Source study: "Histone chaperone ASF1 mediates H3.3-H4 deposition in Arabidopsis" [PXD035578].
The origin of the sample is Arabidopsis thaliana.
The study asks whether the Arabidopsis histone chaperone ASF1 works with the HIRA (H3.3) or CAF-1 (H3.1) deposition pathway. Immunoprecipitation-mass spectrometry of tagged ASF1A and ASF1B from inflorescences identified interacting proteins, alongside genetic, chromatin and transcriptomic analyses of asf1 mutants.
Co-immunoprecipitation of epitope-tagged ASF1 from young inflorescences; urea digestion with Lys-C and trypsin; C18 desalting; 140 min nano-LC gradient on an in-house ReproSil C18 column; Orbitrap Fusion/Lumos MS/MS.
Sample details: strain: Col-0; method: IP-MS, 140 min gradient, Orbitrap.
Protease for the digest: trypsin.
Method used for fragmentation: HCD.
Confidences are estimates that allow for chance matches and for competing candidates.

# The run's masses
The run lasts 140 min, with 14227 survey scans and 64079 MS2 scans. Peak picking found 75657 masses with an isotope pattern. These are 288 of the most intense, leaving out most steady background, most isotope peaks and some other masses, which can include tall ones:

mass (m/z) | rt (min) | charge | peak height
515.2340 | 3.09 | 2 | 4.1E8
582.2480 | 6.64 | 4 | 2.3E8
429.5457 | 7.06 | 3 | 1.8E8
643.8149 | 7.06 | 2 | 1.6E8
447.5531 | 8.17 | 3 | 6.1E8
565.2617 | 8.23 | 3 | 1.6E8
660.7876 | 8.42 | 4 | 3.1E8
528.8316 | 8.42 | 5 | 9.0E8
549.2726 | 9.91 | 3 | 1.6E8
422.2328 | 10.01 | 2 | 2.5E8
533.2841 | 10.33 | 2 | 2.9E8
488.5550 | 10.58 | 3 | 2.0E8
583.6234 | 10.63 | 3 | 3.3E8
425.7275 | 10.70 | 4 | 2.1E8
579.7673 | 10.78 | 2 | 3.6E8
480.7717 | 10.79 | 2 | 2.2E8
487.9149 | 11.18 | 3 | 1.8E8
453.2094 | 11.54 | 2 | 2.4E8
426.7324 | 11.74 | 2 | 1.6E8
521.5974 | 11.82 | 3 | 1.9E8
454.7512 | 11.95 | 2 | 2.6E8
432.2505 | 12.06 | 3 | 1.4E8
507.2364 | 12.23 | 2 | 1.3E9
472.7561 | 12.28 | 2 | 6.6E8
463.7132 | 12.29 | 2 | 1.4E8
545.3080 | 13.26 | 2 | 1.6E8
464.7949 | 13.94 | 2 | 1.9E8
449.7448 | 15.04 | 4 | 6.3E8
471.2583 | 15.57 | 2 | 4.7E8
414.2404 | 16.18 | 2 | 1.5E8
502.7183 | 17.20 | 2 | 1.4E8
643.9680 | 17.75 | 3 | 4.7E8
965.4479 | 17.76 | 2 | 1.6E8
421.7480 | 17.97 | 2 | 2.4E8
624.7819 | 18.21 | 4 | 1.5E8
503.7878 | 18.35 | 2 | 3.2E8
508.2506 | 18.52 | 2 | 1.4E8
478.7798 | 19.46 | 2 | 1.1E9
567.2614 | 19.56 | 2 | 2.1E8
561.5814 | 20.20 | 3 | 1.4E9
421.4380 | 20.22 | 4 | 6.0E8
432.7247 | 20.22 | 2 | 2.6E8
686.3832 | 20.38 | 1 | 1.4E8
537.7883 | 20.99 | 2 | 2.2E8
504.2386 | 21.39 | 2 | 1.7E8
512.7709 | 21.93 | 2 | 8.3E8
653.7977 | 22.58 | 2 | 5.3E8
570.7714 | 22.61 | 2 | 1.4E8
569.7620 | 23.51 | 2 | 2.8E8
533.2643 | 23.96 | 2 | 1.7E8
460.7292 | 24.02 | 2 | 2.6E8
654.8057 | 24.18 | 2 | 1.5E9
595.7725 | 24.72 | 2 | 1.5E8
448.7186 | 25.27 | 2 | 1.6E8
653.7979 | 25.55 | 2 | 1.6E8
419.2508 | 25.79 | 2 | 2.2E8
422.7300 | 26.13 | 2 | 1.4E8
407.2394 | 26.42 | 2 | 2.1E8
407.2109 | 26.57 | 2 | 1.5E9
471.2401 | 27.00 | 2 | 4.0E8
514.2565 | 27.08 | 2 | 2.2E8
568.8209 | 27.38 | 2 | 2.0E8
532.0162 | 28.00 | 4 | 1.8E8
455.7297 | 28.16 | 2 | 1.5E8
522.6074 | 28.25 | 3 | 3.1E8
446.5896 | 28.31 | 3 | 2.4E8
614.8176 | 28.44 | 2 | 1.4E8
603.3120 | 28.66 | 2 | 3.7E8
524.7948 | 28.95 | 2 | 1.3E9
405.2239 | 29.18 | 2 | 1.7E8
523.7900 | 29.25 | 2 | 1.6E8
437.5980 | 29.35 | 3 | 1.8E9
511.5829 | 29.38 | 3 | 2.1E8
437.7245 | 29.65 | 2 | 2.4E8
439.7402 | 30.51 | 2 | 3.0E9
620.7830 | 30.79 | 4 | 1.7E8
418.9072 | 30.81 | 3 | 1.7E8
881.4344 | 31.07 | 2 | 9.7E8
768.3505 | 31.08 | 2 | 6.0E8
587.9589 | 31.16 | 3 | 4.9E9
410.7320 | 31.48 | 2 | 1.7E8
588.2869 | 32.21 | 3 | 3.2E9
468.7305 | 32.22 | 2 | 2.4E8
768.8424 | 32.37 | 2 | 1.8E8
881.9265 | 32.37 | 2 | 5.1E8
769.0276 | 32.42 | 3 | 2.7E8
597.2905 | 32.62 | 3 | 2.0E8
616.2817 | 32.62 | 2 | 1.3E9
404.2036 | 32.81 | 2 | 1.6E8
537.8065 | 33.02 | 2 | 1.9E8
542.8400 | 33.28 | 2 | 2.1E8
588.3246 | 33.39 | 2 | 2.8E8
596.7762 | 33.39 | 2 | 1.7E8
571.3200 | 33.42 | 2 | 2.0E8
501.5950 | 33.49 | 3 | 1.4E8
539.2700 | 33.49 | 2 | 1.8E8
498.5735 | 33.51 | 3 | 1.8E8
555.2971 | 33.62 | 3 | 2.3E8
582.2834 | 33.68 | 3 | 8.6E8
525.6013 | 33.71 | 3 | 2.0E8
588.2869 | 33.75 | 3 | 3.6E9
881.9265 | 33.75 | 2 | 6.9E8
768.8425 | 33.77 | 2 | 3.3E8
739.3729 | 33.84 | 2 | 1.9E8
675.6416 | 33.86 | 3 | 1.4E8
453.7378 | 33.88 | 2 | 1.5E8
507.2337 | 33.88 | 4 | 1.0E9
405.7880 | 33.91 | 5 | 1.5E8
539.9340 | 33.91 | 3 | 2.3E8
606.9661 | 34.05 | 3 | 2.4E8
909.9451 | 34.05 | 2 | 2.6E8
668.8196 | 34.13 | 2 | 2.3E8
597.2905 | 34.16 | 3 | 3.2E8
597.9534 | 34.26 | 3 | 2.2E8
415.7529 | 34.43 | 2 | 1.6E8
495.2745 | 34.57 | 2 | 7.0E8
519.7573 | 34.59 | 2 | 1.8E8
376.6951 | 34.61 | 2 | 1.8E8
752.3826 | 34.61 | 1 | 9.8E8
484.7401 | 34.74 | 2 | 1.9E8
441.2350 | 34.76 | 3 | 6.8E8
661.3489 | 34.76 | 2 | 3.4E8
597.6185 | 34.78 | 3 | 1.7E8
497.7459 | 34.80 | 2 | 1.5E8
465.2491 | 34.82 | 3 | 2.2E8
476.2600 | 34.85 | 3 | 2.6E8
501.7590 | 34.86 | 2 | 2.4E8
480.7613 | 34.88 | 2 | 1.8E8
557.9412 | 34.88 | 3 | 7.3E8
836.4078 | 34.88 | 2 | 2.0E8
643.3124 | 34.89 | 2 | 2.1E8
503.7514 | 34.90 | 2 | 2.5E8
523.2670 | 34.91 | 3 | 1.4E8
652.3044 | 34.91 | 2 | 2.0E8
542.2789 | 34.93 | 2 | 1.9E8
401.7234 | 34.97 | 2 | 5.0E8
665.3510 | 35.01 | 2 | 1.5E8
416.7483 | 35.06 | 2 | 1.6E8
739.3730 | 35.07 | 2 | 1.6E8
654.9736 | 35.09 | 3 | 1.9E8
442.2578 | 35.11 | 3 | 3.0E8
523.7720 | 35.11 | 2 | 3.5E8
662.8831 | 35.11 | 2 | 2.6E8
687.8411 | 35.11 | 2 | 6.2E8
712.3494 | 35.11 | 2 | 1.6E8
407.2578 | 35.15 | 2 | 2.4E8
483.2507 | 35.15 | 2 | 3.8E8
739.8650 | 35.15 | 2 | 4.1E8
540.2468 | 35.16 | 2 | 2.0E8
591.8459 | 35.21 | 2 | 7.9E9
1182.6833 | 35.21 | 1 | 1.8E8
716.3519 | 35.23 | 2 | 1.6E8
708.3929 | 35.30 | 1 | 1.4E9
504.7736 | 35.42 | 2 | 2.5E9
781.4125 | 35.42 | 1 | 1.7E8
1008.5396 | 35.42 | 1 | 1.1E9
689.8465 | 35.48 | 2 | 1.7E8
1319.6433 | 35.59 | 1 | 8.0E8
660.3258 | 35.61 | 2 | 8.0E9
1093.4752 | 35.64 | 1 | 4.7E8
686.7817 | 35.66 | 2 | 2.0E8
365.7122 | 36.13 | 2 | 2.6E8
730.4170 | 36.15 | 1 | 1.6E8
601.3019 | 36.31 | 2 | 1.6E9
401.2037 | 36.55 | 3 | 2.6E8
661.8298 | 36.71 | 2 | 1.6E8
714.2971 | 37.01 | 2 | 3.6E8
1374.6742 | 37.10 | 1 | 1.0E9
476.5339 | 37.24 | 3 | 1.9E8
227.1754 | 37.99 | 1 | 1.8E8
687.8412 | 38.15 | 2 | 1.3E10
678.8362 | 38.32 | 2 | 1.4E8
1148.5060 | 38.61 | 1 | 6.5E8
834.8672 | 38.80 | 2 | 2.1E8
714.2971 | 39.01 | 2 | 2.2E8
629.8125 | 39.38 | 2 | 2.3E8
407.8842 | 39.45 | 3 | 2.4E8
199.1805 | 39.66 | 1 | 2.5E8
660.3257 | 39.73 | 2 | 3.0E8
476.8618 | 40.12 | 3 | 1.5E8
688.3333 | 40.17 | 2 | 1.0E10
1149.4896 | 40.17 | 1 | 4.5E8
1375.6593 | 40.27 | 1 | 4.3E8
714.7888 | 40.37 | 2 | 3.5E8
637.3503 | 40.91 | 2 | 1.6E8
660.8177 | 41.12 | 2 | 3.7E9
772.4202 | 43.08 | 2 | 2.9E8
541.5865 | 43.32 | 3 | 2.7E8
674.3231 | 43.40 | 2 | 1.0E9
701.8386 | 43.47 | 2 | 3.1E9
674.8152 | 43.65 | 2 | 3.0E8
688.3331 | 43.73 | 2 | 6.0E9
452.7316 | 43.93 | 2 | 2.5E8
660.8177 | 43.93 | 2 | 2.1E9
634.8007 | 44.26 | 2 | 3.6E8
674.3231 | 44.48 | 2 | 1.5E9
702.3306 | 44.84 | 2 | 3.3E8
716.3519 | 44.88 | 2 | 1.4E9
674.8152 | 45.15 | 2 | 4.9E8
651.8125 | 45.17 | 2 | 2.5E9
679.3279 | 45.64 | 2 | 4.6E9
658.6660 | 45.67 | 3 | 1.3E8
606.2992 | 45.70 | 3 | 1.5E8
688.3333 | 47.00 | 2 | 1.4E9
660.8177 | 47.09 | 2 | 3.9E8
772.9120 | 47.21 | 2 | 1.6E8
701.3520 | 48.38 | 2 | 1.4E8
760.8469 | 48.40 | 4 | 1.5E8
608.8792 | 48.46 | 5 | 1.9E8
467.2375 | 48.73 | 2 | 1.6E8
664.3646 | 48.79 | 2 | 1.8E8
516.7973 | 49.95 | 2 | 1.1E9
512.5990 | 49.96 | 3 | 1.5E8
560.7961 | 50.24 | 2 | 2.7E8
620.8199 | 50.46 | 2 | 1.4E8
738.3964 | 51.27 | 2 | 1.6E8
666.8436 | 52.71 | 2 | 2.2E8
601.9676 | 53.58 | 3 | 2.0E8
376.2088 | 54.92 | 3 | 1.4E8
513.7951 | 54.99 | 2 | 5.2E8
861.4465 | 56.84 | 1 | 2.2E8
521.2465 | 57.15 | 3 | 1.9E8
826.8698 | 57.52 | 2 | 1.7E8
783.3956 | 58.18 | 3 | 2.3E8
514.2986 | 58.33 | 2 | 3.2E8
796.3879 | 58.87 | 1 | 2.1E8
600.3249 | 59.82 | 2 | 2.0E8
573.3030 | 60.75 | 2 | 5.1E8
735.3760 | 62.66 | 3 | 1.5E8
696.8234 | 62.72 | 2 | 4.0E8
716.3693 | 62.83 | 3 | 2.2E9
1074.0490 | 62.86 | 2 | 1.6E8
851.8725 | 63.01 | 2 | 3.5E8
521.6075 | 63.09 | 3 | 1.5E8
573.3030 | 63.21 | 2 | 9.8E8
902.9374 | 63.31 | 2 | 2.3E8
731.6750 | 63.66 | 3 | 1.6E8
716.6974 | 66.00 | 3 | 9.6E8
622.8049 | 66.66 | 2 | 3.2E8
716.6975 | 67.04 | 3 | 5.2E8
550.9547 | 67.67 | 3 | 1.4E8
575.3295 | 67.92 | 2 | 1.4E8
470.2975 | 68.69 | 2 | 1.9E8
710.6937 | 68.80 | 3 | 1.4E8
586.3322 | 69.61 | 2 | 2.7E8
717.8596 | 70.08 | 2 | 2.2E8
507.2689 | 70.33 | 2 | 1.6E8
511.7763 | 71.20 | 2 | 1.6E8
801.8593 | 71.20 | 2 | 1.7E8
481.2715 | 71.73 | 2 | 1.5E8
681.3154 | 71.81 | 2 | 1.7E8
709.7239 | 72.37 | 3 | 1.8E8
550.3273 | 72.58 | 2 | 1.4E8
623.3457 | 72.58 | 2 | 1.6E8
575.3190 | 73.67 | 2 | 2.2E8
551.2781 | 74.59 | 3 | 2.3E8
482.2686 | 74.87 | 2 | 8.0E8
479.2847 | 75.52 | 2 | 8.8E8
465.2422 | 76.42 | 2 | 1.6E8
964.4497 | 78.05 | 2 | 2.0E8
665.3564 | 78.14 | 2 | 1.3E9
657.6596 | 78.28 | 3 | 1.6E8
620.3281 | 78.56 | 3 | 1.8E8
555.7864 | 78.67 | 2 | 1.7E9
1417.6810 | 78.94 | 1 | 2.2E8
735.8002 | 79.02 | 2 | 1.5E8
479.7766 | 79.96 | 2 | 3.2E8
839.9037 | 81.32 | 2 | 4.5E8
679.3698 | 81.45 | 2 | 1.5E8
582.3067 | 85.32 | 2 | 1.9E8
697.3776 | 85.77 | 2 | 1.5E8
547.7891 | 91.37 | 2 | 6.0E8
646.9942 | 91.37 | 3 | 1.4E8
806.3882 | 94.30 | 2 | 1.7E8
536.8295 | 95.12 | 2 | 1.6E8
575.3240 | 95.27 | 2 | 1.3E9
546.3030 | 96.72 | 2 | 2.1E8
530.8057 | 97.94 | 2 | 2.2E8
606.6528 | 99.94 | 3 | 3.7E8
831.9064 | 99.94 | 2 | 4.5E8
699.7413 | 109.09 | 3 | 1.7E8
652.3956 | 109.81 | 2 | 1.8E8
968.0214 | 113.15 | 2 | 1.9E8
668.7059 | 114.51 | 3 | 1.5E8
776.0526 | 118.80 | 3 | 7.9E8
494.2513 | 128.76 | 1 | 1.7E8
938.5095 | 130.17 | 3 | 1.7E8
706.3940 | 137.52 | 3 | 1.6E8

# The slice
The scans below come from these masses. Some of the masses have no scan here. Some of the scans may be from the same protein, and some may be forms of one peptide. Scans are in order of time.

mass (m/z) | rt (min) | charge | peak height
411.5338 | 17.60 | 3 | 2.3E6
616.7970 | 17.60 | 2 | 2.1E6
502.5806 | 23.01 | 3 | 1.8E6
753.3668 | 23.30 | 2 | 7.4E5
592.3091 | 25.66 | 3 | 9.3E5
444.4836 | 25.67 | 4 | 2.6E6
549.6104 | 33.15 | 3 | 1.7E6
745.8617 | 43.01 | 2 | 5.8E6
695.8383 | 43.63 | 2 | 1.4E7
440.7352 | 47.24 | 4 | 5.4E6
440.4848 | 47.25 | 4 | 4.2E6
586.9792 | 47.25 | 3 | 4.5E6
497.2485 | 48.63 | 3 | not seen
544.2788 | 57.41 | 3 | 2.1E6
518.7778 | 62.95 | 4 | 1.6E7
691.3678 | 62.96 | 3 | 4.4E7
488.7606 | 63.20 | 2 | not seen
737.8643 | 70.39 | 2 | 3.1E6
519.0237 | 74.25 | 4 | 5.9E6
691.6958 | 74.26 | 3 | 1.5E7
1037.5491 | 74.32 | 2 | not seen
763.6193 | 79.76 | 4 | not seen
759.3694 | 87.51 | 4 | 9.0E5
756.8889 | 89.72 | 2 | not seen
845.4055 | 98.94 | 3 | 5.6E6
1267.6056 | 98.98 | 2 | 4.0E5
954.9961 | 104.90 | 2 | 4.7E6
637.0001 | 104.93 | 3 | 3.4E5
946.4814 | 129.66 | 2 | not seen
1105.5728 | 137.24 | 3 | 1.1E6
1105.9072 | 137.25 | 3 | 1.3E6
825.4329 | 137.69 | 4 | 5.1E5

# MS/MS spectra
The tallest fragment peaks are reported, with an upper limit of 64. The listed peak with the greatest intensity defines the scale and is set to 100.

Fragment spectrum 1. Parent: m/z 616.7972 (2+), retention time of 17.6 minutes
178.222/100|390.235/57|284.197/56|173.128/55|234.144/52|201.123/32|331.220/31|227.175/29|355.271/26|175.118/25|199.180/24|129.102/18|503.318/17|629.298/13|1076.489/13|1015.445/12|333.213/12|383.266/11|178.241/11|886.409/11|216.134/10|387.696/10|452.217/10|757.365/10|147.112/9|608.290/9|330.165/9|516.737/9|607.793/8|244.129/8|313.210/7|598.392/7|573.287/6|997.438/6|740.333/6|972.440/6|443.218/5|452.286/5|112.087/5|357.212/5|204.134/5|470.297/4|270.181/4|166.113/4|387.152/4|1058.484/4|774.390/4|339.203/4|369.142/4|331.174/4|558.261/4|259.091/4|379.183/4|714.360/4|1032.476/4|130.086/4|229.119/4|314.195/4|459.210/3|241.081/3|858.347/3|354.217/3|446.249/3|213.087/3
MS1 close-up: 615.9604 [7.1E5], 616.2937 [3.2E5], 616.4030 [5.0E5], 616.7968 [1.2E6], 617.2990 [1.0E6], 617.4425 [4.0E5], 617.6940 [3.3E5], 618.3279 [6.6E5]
Candidate: SLEEQAEDRR
Match probability: 99%
Competing matches: none close
Peak assignments:
112.087 immonium R-NH3
173.128 a2
175.118 y1
201.123 b2
313.210 y2-H2O
314.195 y2-NH3
330.165 b3
331.220 y2
369.142 EEQ-H2O internal
379.183 y6-NH3++
387.152 EEQ internal
387.696 y6++
443.218 y7-H2O++
446.249 y3
452.217 y7++
459.210 b4
516.737 y8++
558.261 y4-NH3
573.287 y9++
607.793 p-H2O++
608.290 p-NH3++
629.298 y5-NH3
757.365 y6-NH3
774.390 y6
886.409 y7-NH3
1015.445 y8-NH3
1032.476 y8
1058.484 b9

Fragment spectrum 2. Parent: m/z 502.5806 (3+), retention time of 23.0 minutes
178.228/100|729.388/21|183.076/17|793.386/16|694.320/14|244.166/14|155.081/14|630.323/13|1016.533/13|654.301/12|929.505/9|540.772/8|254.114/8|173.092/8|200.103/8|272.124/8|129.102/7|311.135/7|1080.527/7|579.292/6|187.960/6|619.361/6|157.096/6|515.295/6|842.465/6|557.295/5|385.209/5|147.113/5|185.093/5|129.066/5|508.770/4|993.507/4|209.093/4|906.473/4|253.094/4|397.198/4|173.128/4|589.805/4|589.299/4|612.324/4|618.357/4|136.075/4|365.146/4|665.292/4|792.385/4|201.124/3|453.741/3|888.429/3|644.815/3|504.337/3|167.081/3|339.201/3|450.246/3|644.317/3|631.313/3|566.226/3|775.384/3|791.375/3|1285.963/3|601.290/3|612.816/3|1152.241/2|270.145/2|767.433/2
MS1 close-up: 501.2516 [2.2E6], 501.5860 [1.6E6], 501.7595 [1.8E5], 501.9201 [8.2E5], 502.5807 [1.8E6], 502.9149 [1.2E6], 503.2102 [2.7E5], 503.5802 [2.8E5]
Candidate: EAQPSSIVDEM[Oxidation]RK
Match probability: 99%
Competing matches: none close
Peak assignments:
129.102 y1-H2O
147.113 y1
173.092 a2
183.076 b2-H2O
254.114 PSS-H2O internal
272.124 PSS internal
311.135 b3-H2O
385.209 PSSI internal
397.198 y6++
450.246 y3
453.741 y7++
508.770 y9-CH4SO++
515.295 y4-CH4SO
540.772 y9++
557.295 y10-CH4SO++
579.292 y4
589.299 y10++
589.805 y10++ 13C
630.323 y5-CH4SO
644.317 y11-H2O++
644.815 y11-NH3++
694.320 y5
729.388 y6-CH4SO
775.384 y6-H2O
793.386 y6
906.473 y7
929.505 y8-CH4SO
993.507 y8
1016.533 y9-CH4SO
1080.527 y9

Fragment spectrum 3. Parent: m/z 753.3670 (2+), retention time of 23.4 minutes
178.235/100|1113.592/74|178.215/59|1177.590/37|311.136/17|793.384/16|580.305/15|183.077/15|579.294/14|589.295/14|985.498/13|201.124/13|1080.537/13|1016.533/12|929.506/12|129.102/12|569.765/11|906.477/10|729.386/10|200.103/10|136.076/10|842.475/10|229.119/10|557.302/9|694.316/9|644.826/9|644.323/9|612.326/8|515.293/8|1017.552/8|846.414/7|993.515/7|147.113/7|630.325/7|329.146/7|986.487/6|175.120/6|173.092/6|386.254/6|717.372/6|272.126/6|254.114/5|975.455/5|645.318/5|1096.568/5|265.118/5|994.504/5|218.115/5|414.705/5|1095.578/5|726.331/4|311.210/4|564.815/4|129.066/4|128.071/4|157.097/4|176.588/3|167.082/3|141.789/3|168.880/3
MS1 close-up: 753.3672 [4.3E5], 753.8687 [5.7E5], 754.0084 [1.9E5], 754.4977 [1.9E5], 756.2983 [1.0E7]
Same neutral mass as scan 2, at another charge and at about the same time. Recurring here: scan 2's y1, y4, y5, y6, y7, y8, y9 and y10++.
Candidate: EAQPSSIVDEM[Oxidation]RK
Match probability: 99%
Competing matches: none close
Peak assignments:
129.102 y1-H2O
147.113 y1
173.092 a2
183.077 b2-H2O
254.114 PSS-H2O internal
272.126 PSS internal
311.136 b3-H2O
329.146 b3
386.254 y3-CH4SO
515.293 y4-CH4SO
557.302 y10-CH4SO++
579.294 y4
589.295 y10++
630.325 y5-CH4SO
644.323 y11-H2O++
644.826 y11-NH3++
694.316 y5
729.386 y6-CH4SO
793.384 y6
842.475 y7-CH4SO
906.477 y7
929.506 y8-CH4SO
993.515 y8
1016.533 y9-CH4SO
1080.537 y9
1113.592 y10-CH4SO
1177.590 y10

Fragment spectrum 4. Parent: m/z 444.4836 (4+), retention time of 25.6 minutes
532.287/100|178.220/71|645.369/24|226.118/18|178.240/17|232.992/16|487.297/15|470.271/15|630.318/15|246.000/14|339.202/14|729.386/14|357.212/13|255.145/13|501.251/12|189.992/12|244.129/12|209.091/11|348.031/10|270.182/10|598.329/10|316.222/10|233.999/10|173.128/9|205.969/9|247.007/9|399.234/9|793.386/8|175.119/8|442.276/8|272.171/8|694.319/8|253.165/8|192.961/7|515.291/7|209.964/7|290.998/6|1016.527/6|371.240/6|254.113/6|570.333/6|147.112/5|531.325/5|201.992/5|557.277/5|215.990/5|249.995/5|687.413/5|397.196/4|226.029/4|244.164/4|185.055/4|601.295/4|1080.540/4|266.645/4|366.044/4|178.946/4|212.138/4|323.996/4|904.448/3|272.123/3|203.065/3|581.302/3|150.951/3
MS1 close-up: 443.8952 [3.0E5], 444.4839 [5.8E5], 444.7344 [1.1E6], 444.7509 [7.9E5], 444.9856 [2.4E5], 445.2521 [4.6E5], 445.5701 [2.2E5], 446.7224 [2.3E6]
Against scan 2, the neutral mass is about 269.19 Da heavier. The peaks in common include that scan's y1, y5, y6, y6++ and y9.
Candidate: LREAQPSSIVDEM[Oxidation]RK
Match probability: 90%
Competing matches: none close
Peak assignments:
147.112 y1
253.165 b2-NH3
371.240 a3
397.196 y6++
399.234 b3
442.276 a4
470.271 b4
515.291 y4-CH4SO
570.333 a5
581.302 b5-NH3
598.329 b5
630.318 y5-CH4SO
694.319 y5
729.386 y6-CH4SO
793.386 y6
1080.540 y9

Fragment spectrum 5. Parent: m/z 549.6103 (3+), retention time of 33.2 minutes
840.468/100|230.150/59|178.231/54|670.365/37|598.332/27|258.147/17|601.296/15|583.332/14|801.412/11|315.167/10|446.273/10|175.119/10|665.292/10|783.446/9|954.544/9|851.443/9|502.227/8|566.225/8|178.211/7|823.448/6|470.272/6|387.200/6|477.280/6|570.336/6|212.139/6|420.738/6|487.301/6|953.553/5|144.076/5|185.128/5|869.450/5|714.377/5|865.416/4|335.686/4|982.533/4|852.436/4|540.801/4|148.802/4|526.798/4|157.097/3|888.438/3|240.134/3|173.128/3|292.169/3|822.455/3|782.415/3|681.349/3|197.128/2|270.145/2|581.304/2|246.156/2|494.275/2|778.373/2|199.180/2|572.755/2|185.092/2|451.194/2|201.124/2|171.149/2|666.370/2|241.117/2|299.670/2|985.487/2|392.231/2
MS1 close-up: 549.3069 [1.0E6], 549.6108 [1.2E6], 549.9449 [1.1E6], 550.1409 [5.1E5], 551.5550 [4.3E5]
Compared with scan 4, this peptide measures about 128.10 Da lighter. The peaks in common include that scan's b4 and b5. Moved by the same mass: scan 4's y5 to 566.225 (y4 here), y6 to 665.292 (y5 here).
Candidate: LREAQPSSIVDEM[Oxidation]R
Match probability: 99%
Competing matches: none close
Peak assignments:
175.119 y1
299.670 b5++
387.200 y3-CH4SO
451.194 y3
470.272 b4
502.227 y4-CH4SO
566.225 y4
570.336 a5
581.304 b5-NH3
598.332 b5
601.296 y5-CH4SO
665.292 y5
714.377 y6-CH4SO
778.373 y6
782.415 b7
801.412 y7-CH4SO
851.443 b8-H2O
865.416 y7
869.450 b8
888.438 y8-CH4SO
954.544 a9
982.533 b9

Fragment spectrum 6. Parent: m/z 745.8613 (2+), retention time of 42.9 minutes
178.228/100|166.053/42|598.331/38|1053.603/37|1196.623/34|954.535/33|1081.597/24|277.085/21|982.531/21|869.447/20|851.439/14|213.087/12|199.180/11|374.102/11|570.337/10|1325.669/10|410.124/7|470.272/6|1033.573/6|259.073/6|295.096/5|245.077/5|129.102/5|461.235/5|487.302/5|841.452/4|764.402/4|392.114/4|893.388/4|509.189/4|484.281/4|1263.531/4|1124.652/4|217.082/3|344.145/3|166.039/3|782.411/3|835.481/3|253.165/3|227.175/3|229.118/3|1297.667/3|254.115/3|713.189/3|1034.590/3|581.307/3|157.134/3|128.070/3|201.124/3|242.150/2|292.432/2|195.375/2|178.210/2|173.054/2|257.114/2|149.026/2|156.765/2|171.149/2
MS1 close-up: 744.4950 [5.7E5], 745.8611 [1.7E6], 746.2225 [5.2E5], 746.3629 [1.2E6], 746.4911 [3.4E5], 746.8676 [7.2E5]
Against scan 5, this peptide measures about 156.10 Da lighter. The peaks in common include scan 5's b4, b5, b7, b8 and b9. Shifted by that mass: that scan's y3 to 295.096 (y2 here), y4 to 410.124 (y3 here), y5 to 509.189 (y4 here).
Candidate: LREAQPSSIVDEM[Oxidation]
Match probability: 99%
Competing matches: none close
Peak assignments:
166.053 y1
201.124 SI internal
217.082 DE-CO internal
245.077 DE internal
253.165 b2-NH3
277.085 y2-H2O
295.096 y2
344.145 VDE internal
392.114 y3-H2O
410.124 y3
470.272 b4
509.189 y4
570.337 a5
581.307 b5-NH3
598.331 b5
764.402 b7-H2O
782.411 b7
841.452 a8
851.439 b8-H2O
869.447 b8
893.388 y8
954.535 a9
982.531 b9
1053.603 a10
1081.597 b10
1196.623 b11
1297.667 a12
1325.669 b12

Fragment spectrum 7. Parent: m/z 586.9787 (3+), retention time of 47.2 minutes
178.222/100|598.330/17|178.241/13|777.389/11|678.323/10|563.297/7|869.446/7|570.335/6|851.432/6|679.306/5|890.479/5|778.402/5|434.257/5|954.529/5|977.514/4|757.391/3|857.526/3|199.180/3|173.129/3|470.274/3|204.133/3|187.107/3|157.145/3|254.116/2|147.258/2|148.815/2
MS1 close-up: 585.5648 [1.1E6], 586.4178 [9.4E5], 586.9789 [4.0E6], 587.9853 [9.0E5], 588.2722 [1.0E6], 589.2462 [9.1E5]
Against scan 4, the neutral mass is about 15.99 Da lighter. Shared peaks include scan 4's b4 and b5. Moved by the same mass: scan 4's y5 to 678.323, y6 to 777.389.
Candidate: LREAQPSSIVDEMRK
Match probability: 99%
Competing matches: none close
Peak assignments:
434.257 y3
470.274 b4
563.297 y4
570.335 a5
598.330 b5
678.323 y5
777.389 y6
851.432 b8-H2O
869.446 b8
890.479 y7
977.514 y8

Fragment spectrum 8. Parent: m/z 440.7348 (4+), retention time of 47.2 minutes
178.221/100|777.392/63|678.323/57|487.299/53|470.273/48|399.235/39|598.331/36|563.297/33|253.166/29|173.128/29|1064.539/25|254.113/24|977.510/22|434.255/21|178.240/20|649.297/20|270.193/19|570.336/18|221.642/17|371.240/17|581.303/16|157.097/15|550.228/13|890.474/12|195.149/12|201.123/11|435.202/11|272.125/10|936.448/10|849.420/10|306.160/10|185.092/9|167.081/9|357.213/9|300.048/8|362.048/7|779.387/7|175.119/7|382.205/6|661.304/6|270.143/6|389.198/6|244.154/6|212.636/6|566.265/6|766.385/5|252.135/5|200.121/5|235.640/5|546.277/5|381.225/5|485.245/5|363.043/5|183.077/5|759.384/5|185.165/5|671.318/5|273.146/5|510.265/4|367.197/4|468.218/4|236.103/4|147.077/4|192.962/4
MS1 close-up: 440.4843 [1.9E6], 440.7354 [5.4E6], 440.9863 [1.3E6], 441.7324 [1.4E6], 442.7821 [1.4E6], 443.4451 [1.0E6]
Candidate: LREAQPSSIVDEMRK picked at isotope +1
Match probability: 99%
Competing matches: none close
Peak assignments:
157.097 PS-CO internal
167.081 PS-H2O internal
173.128 SI-CO internal
185.092 PS internal
200.121 b3++
201.123 SI internal
235.640 b4++
253.166 b2-NH3
254.113 PSS-H2O internal
270.193 b2
272.125 PSS internal
273.146 y4-H2O++
371.240 a3
381.225 b3-H2O
382.205 b3-NH3
389.198 y6++
399.235 b3
434.255 y3
470.273 b4
485.245 REAQ internal
563.297 y4
570.336 a5
581.303 y10++
598.331 b5
661.304 y5-NH3
678.323 y5
759.384 y6-H2O
777.392 y6
890.474 y7
977.510 y8
1064.539 y9

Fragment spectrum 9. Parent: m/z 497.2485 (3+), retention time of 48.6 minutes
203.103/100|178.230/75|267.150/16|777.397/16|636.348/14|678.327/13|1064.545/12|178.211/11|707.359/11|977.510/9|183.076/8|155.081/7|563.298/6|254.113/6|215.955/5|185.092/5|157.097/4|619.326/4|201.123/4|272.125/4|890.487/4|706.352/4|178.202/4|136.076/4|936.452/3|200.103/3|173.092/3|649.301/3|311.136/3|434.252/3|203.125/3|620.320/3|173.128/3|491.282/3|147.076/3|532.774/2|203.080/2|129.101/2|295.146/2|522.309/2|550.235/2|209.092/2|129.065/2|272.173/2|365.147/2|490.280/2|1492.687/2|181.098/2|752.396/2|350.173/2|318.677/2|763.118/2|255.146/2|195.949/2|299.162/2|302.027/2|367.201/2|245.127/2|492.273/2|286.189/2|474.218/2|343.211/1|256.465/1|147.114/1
Relative to scan 3, this peptide measures about 16.00 Da lighter. Shared peaks include scan 3's y1. Shifted by that mass: that scan's y4 to 563.298, y5 to 678.327, y6 to 777.397, y7 to 890.487, y8 to 977.510.
Candidate: EAQPSSIVDEMRK
Match probability: 99%
Competing matches: none close
Peak assignments:
129.101 y1-H2O
147.114 y1
173.092 a2
183.076 b2-H2O
286.189 y2-NH3
311.136 b3-H2O
434.252 y3
532.774 y9++
563.298 y4
678.327 y5
777.397 y6
890.487 y7
977.510 y8
1064.545 y9

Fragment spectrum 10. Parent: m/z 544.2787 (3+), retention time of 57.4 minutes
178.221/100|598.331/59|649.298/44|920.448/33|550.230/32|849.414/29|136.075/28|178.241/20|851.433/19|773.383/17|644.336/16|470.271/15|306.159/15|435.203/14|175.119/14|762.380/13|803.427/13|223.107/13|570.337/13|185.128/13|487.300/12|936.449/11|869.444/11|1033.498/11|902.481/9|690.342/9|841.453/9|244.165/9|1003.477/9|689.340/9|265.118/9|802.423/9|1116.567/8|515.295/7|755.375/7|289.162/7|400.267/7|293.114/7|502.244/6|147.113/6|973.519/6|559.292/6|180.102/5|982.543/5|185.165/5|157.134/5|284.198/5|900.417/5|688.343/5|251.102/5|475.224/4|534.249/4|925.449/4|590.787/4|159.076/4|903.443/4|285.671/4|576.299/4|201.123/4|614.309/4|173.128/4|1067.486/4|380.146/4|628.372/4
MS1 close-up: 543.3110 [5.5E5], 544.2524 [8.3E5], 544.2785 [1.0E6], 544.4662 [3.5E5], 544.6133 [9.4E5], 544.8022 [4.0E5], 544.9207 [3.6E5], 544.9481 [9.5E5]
Relative to scan 5, this peptide measures about 15.99 Da lighter. Shared peaks include that scan's b4, b5, b8 and y1. Shifted by that mass: scan 5's y3 to 435.203, y4 to 550.230, y5 to 649.298, y6 to 762.380, y7 to 849.414.
Candidate: LREAQPSSIVDEMR
Match probability: 99%
Competing matches: none close
Peak assignments:
175.119 y1
306.159 y2
435.203 y3
470.271 b4
550.230 y4
570.337 a5
598.331 b5
649.298 y5
762.380 y6
841.453 a8
849.414 y7
851.433 b8-H2O
869.444 b8
936.449 y8
1033.498 y9
Probable second peptide in the scan: ASYELM[Oxidation]FEEDRPK, 3+, precursor 544.25. Ions: y1 147.113, b2 159.076, y2 244.165, y3 400.267, y4 515.295, y5 644.336, y6 773.383, y7 920.448, y8 1067.486

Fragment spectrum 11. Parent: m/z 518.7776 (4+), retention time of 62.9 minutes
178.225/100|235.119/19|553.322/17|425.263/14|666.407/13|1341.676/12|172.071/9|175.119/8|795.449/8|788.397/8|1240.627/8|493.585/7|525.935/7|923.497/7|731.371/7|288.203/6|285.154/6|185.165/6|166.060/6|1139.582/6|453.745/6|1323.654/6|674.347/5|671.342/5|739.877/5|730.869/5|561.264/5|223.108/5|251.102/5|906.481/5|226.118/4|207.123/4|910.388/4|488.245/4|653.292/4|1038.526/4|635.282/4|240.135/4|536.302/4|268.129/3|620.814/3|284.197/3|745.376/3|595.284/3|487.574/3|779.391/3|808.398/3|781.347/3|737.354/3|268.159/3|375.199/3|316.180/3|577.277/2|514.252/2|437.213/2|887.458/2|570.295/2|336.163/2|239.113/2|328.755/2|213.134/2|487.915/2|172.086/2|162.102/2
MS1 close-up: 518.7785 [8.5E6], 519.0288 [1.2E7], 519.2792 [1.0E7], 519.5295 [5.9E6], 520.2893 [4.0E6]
Candidate: NGLLVPHTTTDQELQHLR
Match probability: 99%
Competing matches: none close
Peak assignments:
172.071 b2
175.119 y1
207.123 PH-CO internal
213.134 y3++
235.119 PH internal
239.113 HT internal
268.129 b3-NH3
284.197 GLL internal
285.154 b3
288.203 y2
425.263 y3
437.213 PHTT internal
453.745 y7-NH3++
493.585 y12+++
525.935 y13+++
536.302 y4-NH3
553.322 y4
570.295 y9++
620.814 y10++
653.292 PHTTTD internal
666.407 y5
671.342 y11++
730.869 y12-H2O++
731.371 y12-H2O++ 13C
739.877 y12++
779.391 y13-H2O++
788.397 y13++
795.449 y6
906.481 y7-NH3
923.497 y7
1038.526 y8
1139.582 y9
1240.627 y10
1323.654 y11-H2O
1341.676 y11

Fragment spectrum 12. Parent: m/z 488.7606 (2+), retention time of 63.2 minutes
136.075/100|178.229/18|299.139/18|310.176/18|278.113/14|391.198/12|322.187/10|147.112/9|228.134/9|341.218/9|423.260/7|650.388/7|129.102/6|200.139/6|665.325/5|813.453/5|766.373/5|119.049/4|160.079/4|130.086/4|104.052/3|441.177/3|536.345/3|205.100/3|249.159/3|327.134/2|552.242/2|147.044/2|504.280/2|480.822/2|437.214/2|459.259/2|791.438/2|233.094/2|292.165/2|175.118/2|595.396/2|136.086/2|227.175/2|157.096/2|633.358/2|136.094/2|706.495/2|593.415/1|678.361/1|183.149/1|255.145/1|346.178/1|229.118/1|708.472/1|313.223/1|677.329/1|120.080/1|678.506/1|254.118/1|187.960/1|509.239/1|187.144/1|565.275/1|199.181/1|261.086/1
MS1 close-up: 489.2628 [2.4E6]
Candidate: YYNLLYK
Match probability: 99%
Competing matches: none close
Peak assignments:
129.102 y1-H2O
130.086 y1-NH3
136.075 immonium Y
147.112 y1
199.181 LL-CO internal
200.139 NL-CO internal
227.175 LL internal
228.134 NL internal
278.113 YN internal
292.165 y2-H2O
299.139 a2
310.176 y2
327.134 b2
341.218 NLL internal
391.198 YNL internal
423.260 y3
441.177 b3
504.280 YNLL internal
536.345 y4
633.358 y5-NH3
650.388 y5
813.453 y6

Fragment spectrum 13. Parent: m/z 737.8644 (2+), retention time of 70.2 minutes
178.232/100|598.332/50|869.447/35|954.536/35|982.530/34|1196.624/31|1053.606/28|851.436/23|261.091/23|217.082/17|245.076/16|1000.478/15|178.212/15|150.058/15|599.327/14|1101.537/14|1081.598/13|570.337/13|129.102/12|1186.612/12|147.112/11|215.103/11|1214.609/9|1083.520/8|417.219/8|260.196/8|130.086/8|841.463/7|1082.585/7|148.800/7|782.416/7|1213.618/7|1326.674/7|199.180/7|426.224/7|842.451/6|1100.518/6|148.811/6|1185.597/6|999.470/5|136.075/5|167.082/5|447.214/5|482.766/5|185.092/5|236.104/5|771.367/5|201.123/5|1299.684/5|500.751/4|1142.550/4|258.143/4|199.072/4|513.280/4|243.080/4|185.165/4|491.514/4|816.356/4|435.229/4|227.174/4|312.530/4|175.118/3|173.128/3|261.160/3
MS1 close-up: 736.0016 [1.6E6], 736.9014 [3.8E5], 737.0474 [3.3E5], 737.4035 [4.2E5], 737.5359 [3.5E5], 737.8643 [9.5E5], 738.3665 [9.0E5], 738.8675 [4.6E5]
Against scan 6, the neutral mass is about 15.99 Da lighter. Shared peaks include that scan's b5, b7, b8, b9, b10 and b11. Shifted by that mass: scan 6's y1 to 150.058.
Candidate: LREAQPSSIVDEM
Match probability: 99%
Competing matches: none close
Peak assignments:
150.058 y1
261.091 y2-H2O
426.224 b8-H2O++
435.229 b8++
482.766 b9-H2O++
570.337 a5
598.332 b5
782.416 b7
851.436 b8-H2O
869.447 b8
954.536 a9
982.530 b9
1053.606 a10
1081.598 b10
1196.624 b11

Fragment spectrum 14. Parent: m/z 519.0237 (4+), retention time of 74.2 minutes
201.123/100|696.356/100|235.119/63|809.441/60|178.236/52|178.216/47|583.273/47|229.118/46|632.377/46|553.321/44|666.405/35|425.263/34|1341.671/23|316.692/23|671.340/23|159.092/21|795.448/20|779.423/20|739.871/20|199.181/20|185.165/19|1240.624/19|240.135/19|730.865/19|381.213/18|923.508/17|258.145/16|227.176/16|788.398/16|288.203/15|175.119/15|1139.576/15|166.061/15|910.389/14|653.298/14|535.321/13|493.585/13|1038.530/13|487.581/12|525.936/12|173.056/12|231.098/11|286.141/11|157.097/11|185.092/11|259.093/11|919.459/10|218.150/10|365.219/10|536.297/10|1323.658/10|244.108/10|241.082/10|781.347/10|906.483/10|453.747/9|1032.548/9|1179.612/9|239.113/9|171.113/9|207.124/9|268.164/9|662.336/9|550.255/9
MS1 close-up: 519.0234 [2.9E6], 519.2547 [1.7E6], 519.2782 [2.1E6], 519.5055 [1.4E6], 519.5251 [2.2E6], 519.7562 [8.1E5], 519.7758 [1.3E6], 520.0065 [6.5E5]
Against scan 11, this peptide measures about 0.98 Da heavier. Shared peaks include that scan's y9, y10, y11, y11++, y12++, y12+++, y13++ and y13+++. Moved by the same mass: that scan's b2 to 173.056, b3 to 286.141.
Candidate: N[Deamidated]GLLVPHTTTDQELQHLR
Match probability: 95%
Competing matches: none close
Peak assignments:
173.056 b2
175.119 y1
258.145 a3
286.141 b3
288.203 y2
381.213 b4-H2O
425.263 y3
453.747 y7-NH3++
493.585 y12+++
525.936 y13+++
536.297 y4-NH3
553.321 y4
662.336 y11-H2O++
666.405 y5
671.340 y11++
730.865 y12-H2O++
739.871 y12++
788.398 y13++
795.448 y6
906.483 y7-NH3
923.508 y7
1038.530 y8
1139.576 y9
1240.624 y10
1323.658 y11-H2O
1341.671 y11

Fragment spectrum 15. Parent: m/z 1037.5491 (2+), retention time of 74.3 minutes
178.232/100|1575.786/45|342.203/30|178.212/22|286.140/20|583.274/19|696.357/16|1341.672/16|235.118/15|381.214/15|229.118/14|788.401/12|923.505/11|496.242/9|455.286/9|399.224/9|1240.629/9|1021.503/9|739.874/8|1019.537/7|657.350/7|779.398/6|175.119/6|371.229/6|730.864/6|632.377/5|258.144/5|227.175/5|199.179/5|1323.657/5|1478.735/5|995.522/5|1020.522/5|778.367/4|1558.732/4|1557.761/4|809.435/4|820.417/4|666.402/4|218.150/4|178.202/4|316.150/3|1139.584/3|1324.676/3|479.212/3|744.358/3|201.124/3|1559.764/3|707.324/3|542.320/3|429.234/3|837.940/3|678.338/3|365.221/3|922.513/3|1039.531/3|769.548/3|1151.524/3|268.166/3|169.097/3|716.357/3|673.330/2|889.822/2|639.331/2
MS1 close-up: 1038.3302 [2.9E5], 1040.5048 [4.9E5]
Candidate: N[Deamidated]GLLVPHTTTDQELQHLR picked at isotope +1
Match probability: 90%
Competing matches: none close
Peak assignments:
175.119 y1
258.144 a3
286.140 b3
371.229 a4
381.214 b4-H2O
399.224 b4
666.402 y5
730.864 y12-H2O++
739.874 y12++
779.398 y13-H2O++
788.401 y13++
837.940 y14++
923.505 y7
1020.522 y8-H2O
1021.503 y8-NH3
1139.584 y9
1240.629 y10
1323.657 y11-H2O
1341.672 y11
1478.735 y12
1557.761 y13-H2O
1575.786 y13

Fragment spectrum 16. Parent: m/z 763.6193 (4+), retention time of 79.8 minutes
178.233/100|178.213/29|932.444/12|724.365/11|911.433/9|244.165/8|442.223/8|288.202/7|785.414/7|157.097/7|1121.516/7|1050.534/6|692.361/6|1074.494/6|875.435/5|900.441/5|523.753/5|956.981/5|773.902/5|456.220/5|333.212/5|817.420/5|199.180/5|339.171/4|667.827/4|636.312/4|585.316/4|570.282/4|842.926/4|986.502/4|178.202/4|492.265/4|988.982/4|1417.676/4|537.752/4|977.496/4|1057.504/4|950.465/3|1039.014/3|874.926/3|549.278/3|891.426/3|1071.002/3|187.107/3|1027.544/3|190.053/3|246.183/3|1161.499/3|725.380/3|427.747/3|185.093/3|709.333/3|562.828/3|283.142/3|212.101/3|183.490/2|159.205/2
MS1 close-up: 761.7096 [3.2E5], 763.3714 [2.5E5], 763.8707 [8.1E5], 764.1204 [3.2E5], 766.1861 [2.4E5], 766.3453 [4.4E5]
Candidate: SPSQVHQFYLDDSVLGRPGSDGEM[Oxidation]VSVK picked at isotope +1
Match probability: 75%
Competing matches: SPSQVHQFYLDDSVLGRP[Oxidation]GSDGEMVSVK picked at isotope +1 (15%)
Peak assignments for the first candidate:
157.097 a2
185.093 b2
246.183 y2
333.212 y3
456.220 b8++
537.752 b9++
549.278 PSQVH internal
636.312 b6
667.827 y13++
709.333 b12++
724.365 y14++
773.902 y15++
785.414 y16-CH4SO++
817.420 y16++
842.926 y17-CH4SO++
874.926 y17++
875.435 y17++ 13C
900.441 y18-CH4SO++
911.433 b8
932.444 y18++
956.981 b17-NH3++
988.982 y19++
1074.494 b9
1121.516 y11

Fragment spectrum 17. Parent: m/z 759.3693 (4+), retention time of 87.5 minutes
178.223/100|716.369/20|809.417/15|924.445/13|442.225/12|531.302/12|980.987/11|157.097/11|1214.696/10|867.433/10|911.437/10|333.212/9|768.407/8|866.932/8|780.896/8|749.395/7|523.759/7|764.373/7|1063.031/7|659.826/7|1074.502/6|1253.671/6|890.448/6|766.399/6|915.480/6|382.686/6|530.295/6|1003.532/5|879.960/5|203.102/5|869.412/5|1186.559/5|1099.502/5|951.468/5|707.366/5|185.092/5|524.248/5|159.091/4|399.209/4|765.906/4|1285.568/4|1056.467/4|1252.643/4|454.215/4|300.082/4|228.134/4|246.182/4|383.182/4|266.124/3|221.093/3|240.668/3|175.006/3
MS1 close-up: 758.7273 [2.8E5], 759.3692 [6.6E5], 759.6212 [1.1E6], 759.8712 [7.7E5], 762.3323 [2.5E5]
Candidate: SPSQVHQFYLDDSVLGRPGSDGEMVSVK
Match probability: 90%
Competing matches: none close
Peak assignments:
157.097 a2
185.092 b2
246.182 y2
333.212 y3
382.686 b7++
659.826 y13++
707.366 y14-H2O++
716.369 y14++
749.395 y7
764.373 b7
765.906 y15++
809.417 y16++
866.932 y17++
867.433 y17++ 13C
911.437 b8
924.445 y18++
980.987 y19++
1074.502 b9

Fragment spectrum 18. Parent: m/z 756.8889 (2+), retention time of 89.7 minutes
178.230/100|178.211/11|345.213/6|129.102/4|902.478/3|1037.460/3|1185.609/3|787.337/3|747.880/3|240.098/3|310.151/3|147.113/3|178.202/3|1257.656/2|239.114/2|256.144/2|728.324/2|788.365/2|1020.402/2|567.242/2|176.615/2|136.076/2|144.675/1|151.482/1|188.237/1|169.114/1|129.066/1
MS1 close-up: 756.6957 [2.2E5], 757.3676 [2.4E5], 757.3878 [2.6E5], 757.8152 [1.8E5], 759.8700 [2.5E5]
Candidate: QQAPWSLEDLPTK
Match probability: 90%
Competing matches: none close
Peak assignments:
129.102 y1-H2O
147.113 y1
239.114 b2-H2O
240.098 b2-NH3
310.151 b3-H2O
345.213 y3
747.880 p-H2O++
902.478 y8
1037.460 b9-H2O
1185.609 y10

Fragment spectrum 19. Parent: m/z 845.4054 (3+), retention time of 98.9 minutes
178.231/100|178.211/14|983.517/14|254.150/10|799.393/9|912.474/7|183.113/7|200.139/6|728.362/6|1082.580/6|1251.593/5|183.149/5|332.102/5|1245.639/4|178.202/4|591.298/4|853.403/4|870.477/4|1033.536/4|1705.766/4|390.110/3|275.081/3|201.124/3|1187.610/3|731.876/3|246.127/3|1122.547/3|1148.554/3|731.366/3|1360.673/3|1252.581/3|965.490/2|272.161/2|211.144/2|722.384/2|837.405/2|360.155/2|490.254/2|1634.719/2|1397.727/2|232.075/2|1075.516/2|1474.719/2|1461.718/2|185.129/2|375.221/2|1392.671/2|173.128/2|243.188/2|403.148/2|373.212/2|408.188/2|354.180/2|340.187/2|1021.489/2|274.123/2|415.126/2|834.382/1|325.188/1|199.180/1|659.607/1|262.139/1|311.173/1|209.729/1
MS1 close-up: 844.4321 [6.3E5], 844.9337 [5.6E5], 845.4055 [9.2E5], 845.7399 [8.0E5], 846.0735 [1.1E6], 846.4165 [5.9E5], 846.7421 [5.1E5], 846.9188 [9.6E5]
Candidate: LSALGNC[Carbamidomethyl]IAC[Carbamidomethyl]NDYVALAHTDLDK
Match probability: 99%
Competing matches: none close
Peak assignments:
173.128 a2
183.113 b2-H2O
201.124 b2
254.150 b3-H2O
262.139 y2
272.161 b3
332.102 GNC[Carbamidomethyl] internal
375.221 y3
390.110 C[Carbamidomethyl]ND internal
490.254 y4
591.298 y5
728.362 y6
799.393 y7
853.403 y15++
912.474 y8
965.490 y9-H2O
983.517 y9
1082.580 y10
1245.639 y11
1360.673 y12
1474.719 y13
1705.766 y15

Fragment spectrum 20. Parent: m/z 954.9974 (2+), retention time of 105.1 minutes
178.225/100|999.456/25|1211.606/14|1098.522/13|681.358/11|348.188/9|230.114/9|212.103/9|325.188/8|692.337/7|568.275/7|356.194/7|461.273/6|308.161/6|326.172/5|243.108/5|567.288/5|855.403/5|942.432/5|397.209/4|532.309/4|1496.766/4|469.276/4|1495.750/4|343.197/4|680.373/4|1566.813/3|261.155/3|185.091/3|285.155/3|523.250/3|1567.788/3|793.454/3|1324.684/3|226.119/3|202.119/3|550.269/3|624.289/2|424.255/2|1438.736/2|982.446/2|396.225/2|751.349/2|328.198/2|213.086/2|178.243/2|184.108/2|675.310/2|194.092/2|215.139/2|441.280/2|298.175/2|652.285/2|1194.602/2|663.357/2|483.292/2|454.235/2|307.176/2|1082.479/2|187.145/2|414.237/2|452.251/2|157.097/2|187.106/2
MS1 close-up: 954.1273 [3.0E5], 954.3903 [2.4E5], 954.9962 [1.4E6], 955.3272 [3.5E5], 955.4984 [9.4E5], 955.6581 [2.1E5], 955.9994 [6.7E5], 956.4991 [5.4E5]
Candidate: QTIAGNILVGSYC[Carbamidomethyl]ALSNK
Match probability: 99%
Competing matches: none close
Peak assignments:
157.097 VG internal
187.145 TI-CO internal
202.119 a2
212.103 b2-H2O
213.086 b2-NH3
215.139 TI internal
230.114 b2
243.108 AGN internal
261.155 y2
285.155 GNI internal
325.188 b3-H2O
326.172 b3-NH3
343.197 b3
348.188 y3
356.194 IAGN internal
396.225 b4-H2O
397.209 b4-NH3
414.237 b4
454.235 b5-NH3
461.273 y4
532.309 y5
567.288 b6-H2O
568.275 b6-NH3
675.310 y6-NH3
680.373 b7-H2O
681.358 b7-NH3
692.337 y6
793.454 b8-H2O
855.403 y7
942.432 y8
999.456 y9
1098.522 y10
1211.606 y11
1324.684 y12
1438.736 y13
1495.750 y14
1496.766 y14 13C

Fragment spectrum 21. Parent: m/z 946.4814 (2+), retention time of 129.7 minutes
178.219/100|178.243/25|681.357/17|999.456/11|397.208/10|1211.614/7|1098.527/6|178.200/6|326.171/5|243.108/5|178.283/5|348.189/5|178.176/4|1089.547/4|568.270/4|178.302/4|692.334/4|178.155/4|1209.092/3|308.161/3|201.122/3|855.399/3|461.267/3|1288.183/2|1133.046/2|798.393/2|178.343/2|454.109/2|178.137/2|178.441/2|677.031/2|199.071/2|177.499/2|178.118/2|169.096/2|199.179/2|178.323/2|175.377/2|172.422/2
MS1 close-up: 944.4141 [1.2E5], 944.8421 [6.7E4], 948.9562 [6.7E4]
Against scan 20, this peptide measures about 17.03 Da lighter. Shared peaks include scan 20's y3, y4, y6, y7, y9, y10 and y11. Shifted by that mass: that scan's b3 to 326.171, b4 to 397.208.
Candidate: [Gln->pyro-Glu]-QTIAGNILVGSYC[Carbamidomethyl]ALSNK
Match probability: 99%
Competing matches: none close
Peak assignments:
243.108 AGN internal
308.161 b3-H2O
326.171 b3
348.189 y3
397.208 b4
461.267 y4
568.270 b6
681.357 b7
692.334 y6
855.399 y7
999.456 y9
1098.527 y10
1211.614 y11

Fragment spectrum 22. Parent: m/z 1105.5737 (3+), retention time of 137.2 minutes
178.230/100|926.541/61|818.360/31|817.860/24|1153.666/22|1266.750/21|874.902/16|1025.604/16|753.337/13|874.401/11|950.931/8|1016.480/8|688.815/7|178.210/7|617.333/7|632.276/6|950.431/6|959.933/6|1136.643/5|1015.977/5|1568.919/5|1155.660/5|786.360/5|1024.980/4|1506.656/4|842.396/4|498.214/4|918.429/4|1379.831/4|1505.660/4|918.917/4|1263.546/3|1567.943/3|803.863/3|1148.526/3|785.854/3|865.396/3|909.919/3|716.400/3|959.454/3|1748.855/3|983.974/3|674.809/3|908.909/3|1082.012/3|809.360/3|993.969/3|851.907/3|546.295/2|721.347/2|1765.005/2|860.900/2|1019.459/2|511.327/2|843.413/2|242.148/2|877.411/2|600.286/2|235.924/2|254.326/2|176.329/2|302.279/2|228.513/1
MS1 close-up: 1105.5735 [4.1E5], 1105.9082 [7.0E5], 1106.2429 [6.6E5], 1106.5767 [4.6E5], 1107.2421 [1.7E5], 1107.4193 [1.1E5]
Candidate: GGM[Oxidation]VHPHTSVEDLEELSTLLQVPLVAGTVNR
Match probability: 99%
Competing matches: none close
Peak assignments:
242.148 LQ internal
498.214 b5
546.295 y5
617.333 y6
632.276 b12++
688.815 b13++
716.400 y7
753.337 b14++
817.860 b15++
818.360 b15++ 13C
865.396 b16-H2O++
874.401 b16++
874.902 b16++ 13C
908.909 b17-H2O++
926.541 y9
959.454 b18-H2O++
1015.977 b19-H2O++
1016.480 b19-H2O++ 13C
1019.459 b10
1024.980 b19++
1025.604 y10
1136.643 y11-NH3
1148.526 b11
1153.666 y11
1263.546 b12
1266.750 y12
1379.831 y13
1505.660 b14
1506.656 b14 13C
1567.943 y15

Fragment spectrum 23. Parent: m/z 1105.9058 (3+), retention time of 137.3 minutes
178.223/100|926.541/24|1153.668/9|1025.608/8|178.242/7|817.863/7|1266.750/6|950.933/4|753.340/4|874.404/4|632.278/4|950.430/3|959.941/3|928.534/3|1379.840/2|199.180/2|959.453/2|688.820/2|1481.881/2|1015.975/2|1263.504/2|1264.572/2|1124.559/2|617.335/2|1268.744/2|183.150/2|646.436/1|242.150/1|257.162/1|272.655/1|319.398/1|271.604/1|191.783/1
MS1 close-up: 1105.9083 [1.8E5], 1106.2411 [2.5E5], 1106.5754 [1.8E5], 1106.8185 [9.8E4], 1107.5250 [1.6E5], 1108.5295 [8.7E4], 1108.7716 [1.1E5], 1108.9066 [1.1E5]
Candidate: GGM[Oxidation]VHPHTSVEDLEELSTLLQVPLVAGTVNR picked at isotope +1
Match probability: 90%
Competing matches: none close
Peak assignments:
617.335 y6
632.278 b12++
688.820 b13++
753.340 b14++
817.863 b15++
874.404 b16++
926.541 y9
959.453 b18-H2O++
1015.975 b19-H2O++
1025.608 y10
1153.668 y11
1266.750 y12
1379.840 y13

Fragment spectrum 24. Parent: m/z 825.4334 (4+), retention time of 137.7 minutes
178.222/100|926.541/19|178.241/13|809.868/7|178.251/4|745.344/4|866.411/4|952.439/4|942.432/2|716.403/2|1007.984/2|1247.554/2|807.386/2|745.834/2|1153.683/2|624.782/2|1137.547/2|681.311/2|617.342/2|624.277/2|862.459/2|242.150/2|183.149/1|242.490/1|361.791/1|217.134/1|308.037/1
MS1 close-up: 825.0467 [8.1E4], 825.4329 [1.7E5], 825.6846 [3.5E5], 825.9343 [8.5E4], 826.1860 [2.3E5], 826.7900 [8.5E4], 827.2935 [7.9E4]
Compared with scan 22, the neutral mass is about 15.99 Da lighter. The peaks in common include that scan's y6, y7, y9 and y11. Shifted by that mass, divided by the ion's charge: that scan's b12 to 1247.554, b12++ to 624.277, b14++ to 745.344, b15++ to 809.868, b16++ to 866.411.
Candidate: GGMVHPHTSVEDLEELSTLLQVPLVAGTVNR
Match probability: 90%
Competing matches: none close
Peak assignments:
617.342 y6
624.277 b12++
624.782 b12++ 13C
716.403 y7
745.344 b14++
809.868 b15++
866.411 b16++
926.541 y9
1007.984 b19-H2O++
1137.547 b21++
1153.683 y11
1247.554 b12

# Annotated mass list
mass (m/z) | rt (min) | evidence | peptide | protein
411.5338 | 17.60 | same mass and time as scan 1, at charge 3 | SLEEQAEDRR | F15H11.2
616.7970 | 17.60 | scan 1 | SLEEQAEDRR | F15H11.2
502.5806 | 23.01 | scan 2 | EAQPSSIVDEM[Oxidation]RK | EIF6-2
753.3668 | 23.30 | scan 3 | EAQPSSIVDEM[Oxidation]RK | EIF6-2
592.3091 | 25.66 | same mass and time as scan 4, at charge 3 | LREAQPSSIVDEM[Oxidation]RK | EIF6-2
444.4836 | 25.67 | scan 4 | LREAQPSSIVDEM[Oxidation]RK | EIF6-2
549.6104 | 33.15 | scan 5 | LREAQPSSIVDEM[Oxidation]R | EIF6-2
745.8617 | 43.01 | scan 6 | LREAQPSSIVDEM[Oxidation] | EIF6-2
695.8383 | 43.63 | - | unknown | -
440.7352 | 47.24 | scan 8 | LREAQPSSIVDEMRK picked at isotope +1 | EIF6-2
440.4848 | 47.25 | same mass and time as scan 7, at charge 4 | LREAQPSSIVDEMRK | EIF6-2
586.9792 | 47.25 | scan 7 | LREAQPSSIVDEMRK | EIF6-2
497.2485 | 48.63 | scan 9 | EAQPSSIVDEMRK | EIF6-2
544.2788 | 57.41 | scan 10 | LREAQPSSIVDEMR | EIF6-2
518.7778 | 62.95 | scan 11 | NGLLVPHTTTDQELQHLR | EIF6-2
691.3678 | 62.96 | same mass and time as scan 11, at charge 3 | NGLLVPHTTTDQELQHLR | EIF6-2
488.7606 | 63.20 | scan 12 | YYNLLYK | At1g13730 (Q9LMX6)
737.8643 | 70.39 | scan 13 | LREAQPSSIVDEM | EIF6-2
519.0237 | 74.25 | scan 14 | N[Deamidated]GLLVPHTTTDQELQHLR | EIF6-2
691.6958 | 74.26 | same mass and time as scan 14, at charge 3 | N[Deamidated]GLLVPHTTTDQELQHLR | EIF6-2
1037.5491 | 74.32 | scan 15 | N[Deamidated]GLLVPHTTTDQELQHLR picked at isotope +1 | EIF6-2
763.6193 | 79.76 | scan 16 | SPSQVHQFYLDDSVLGRPGSDGEM[Oxidation]VSVK picked at isotope +1 (site uncertain) | At1g13730 (Q9LMX6)
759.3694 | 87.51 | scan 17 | SPSQVHQFYLDDSVLGRPGSDGEMVSVK | At1g13730 (Q9LMX6)
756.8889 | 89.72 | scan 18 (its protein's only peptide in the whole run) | QQAPWSLEDLPTK | TPR3 (rests on one peptide)
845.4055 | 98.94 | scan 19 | LSALGNC[Carbamidomethyl]IAC[Carbamidomethyl]NDYVALAHTDLDK | EIF6-2
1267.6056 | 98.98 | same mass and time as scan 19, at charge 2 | LSALGNC[Carbamidomethyl]IAC[Carbamidomethyl]NDYVALAHTDLDK | EIF6-2
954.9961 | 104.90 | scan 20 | QTIAGNILVGSYC[Carbamidomethyl]ALSNK | EIF6-2
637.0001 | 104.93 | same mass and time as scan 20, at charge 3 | QTIAGNILVGSYC[Carbamidomethyl]ALSNK | EIF6-2
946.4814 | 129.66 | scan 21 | [Gln->pyro-Glu]-QTIAGNILVGSYC[Carbamidomethyl]ALSNK | EIF6-2
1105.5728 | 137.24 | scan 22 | GGM[Oxidation]VHPHTSVEDLEELSTLLQVPLVAGTVNR | EIF6-2
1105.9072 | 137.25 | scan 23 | GGM[Oxidation]VHPHTSVEDLEELSTLLQVPLVAGTVNR picked at isotope +1 | EIF6-2
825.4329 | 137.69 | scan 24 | GGMVHPHTSVEDLEELSTLLQVPLVAGTVNR | EIF6-2

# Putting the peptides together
- Scans 2, 3, 4, 5, 6, 7, 8, 9, 10, 11, 13, 14, 15, 19, 20, 21, 22, 23 and 24: 8 peptides of Eukaryotic translation initiation factor 6-2 (EIF6-2, Q9M060). These scans cover residues 68-85, 101-123, 140-188 and 224-238 of its 245 residues.
- Scans 12, 16 and 17: 2 peptides of At1g13730 (At1g13730, Q9LMX6). These scans cover residues 23-57 of its 428 residues.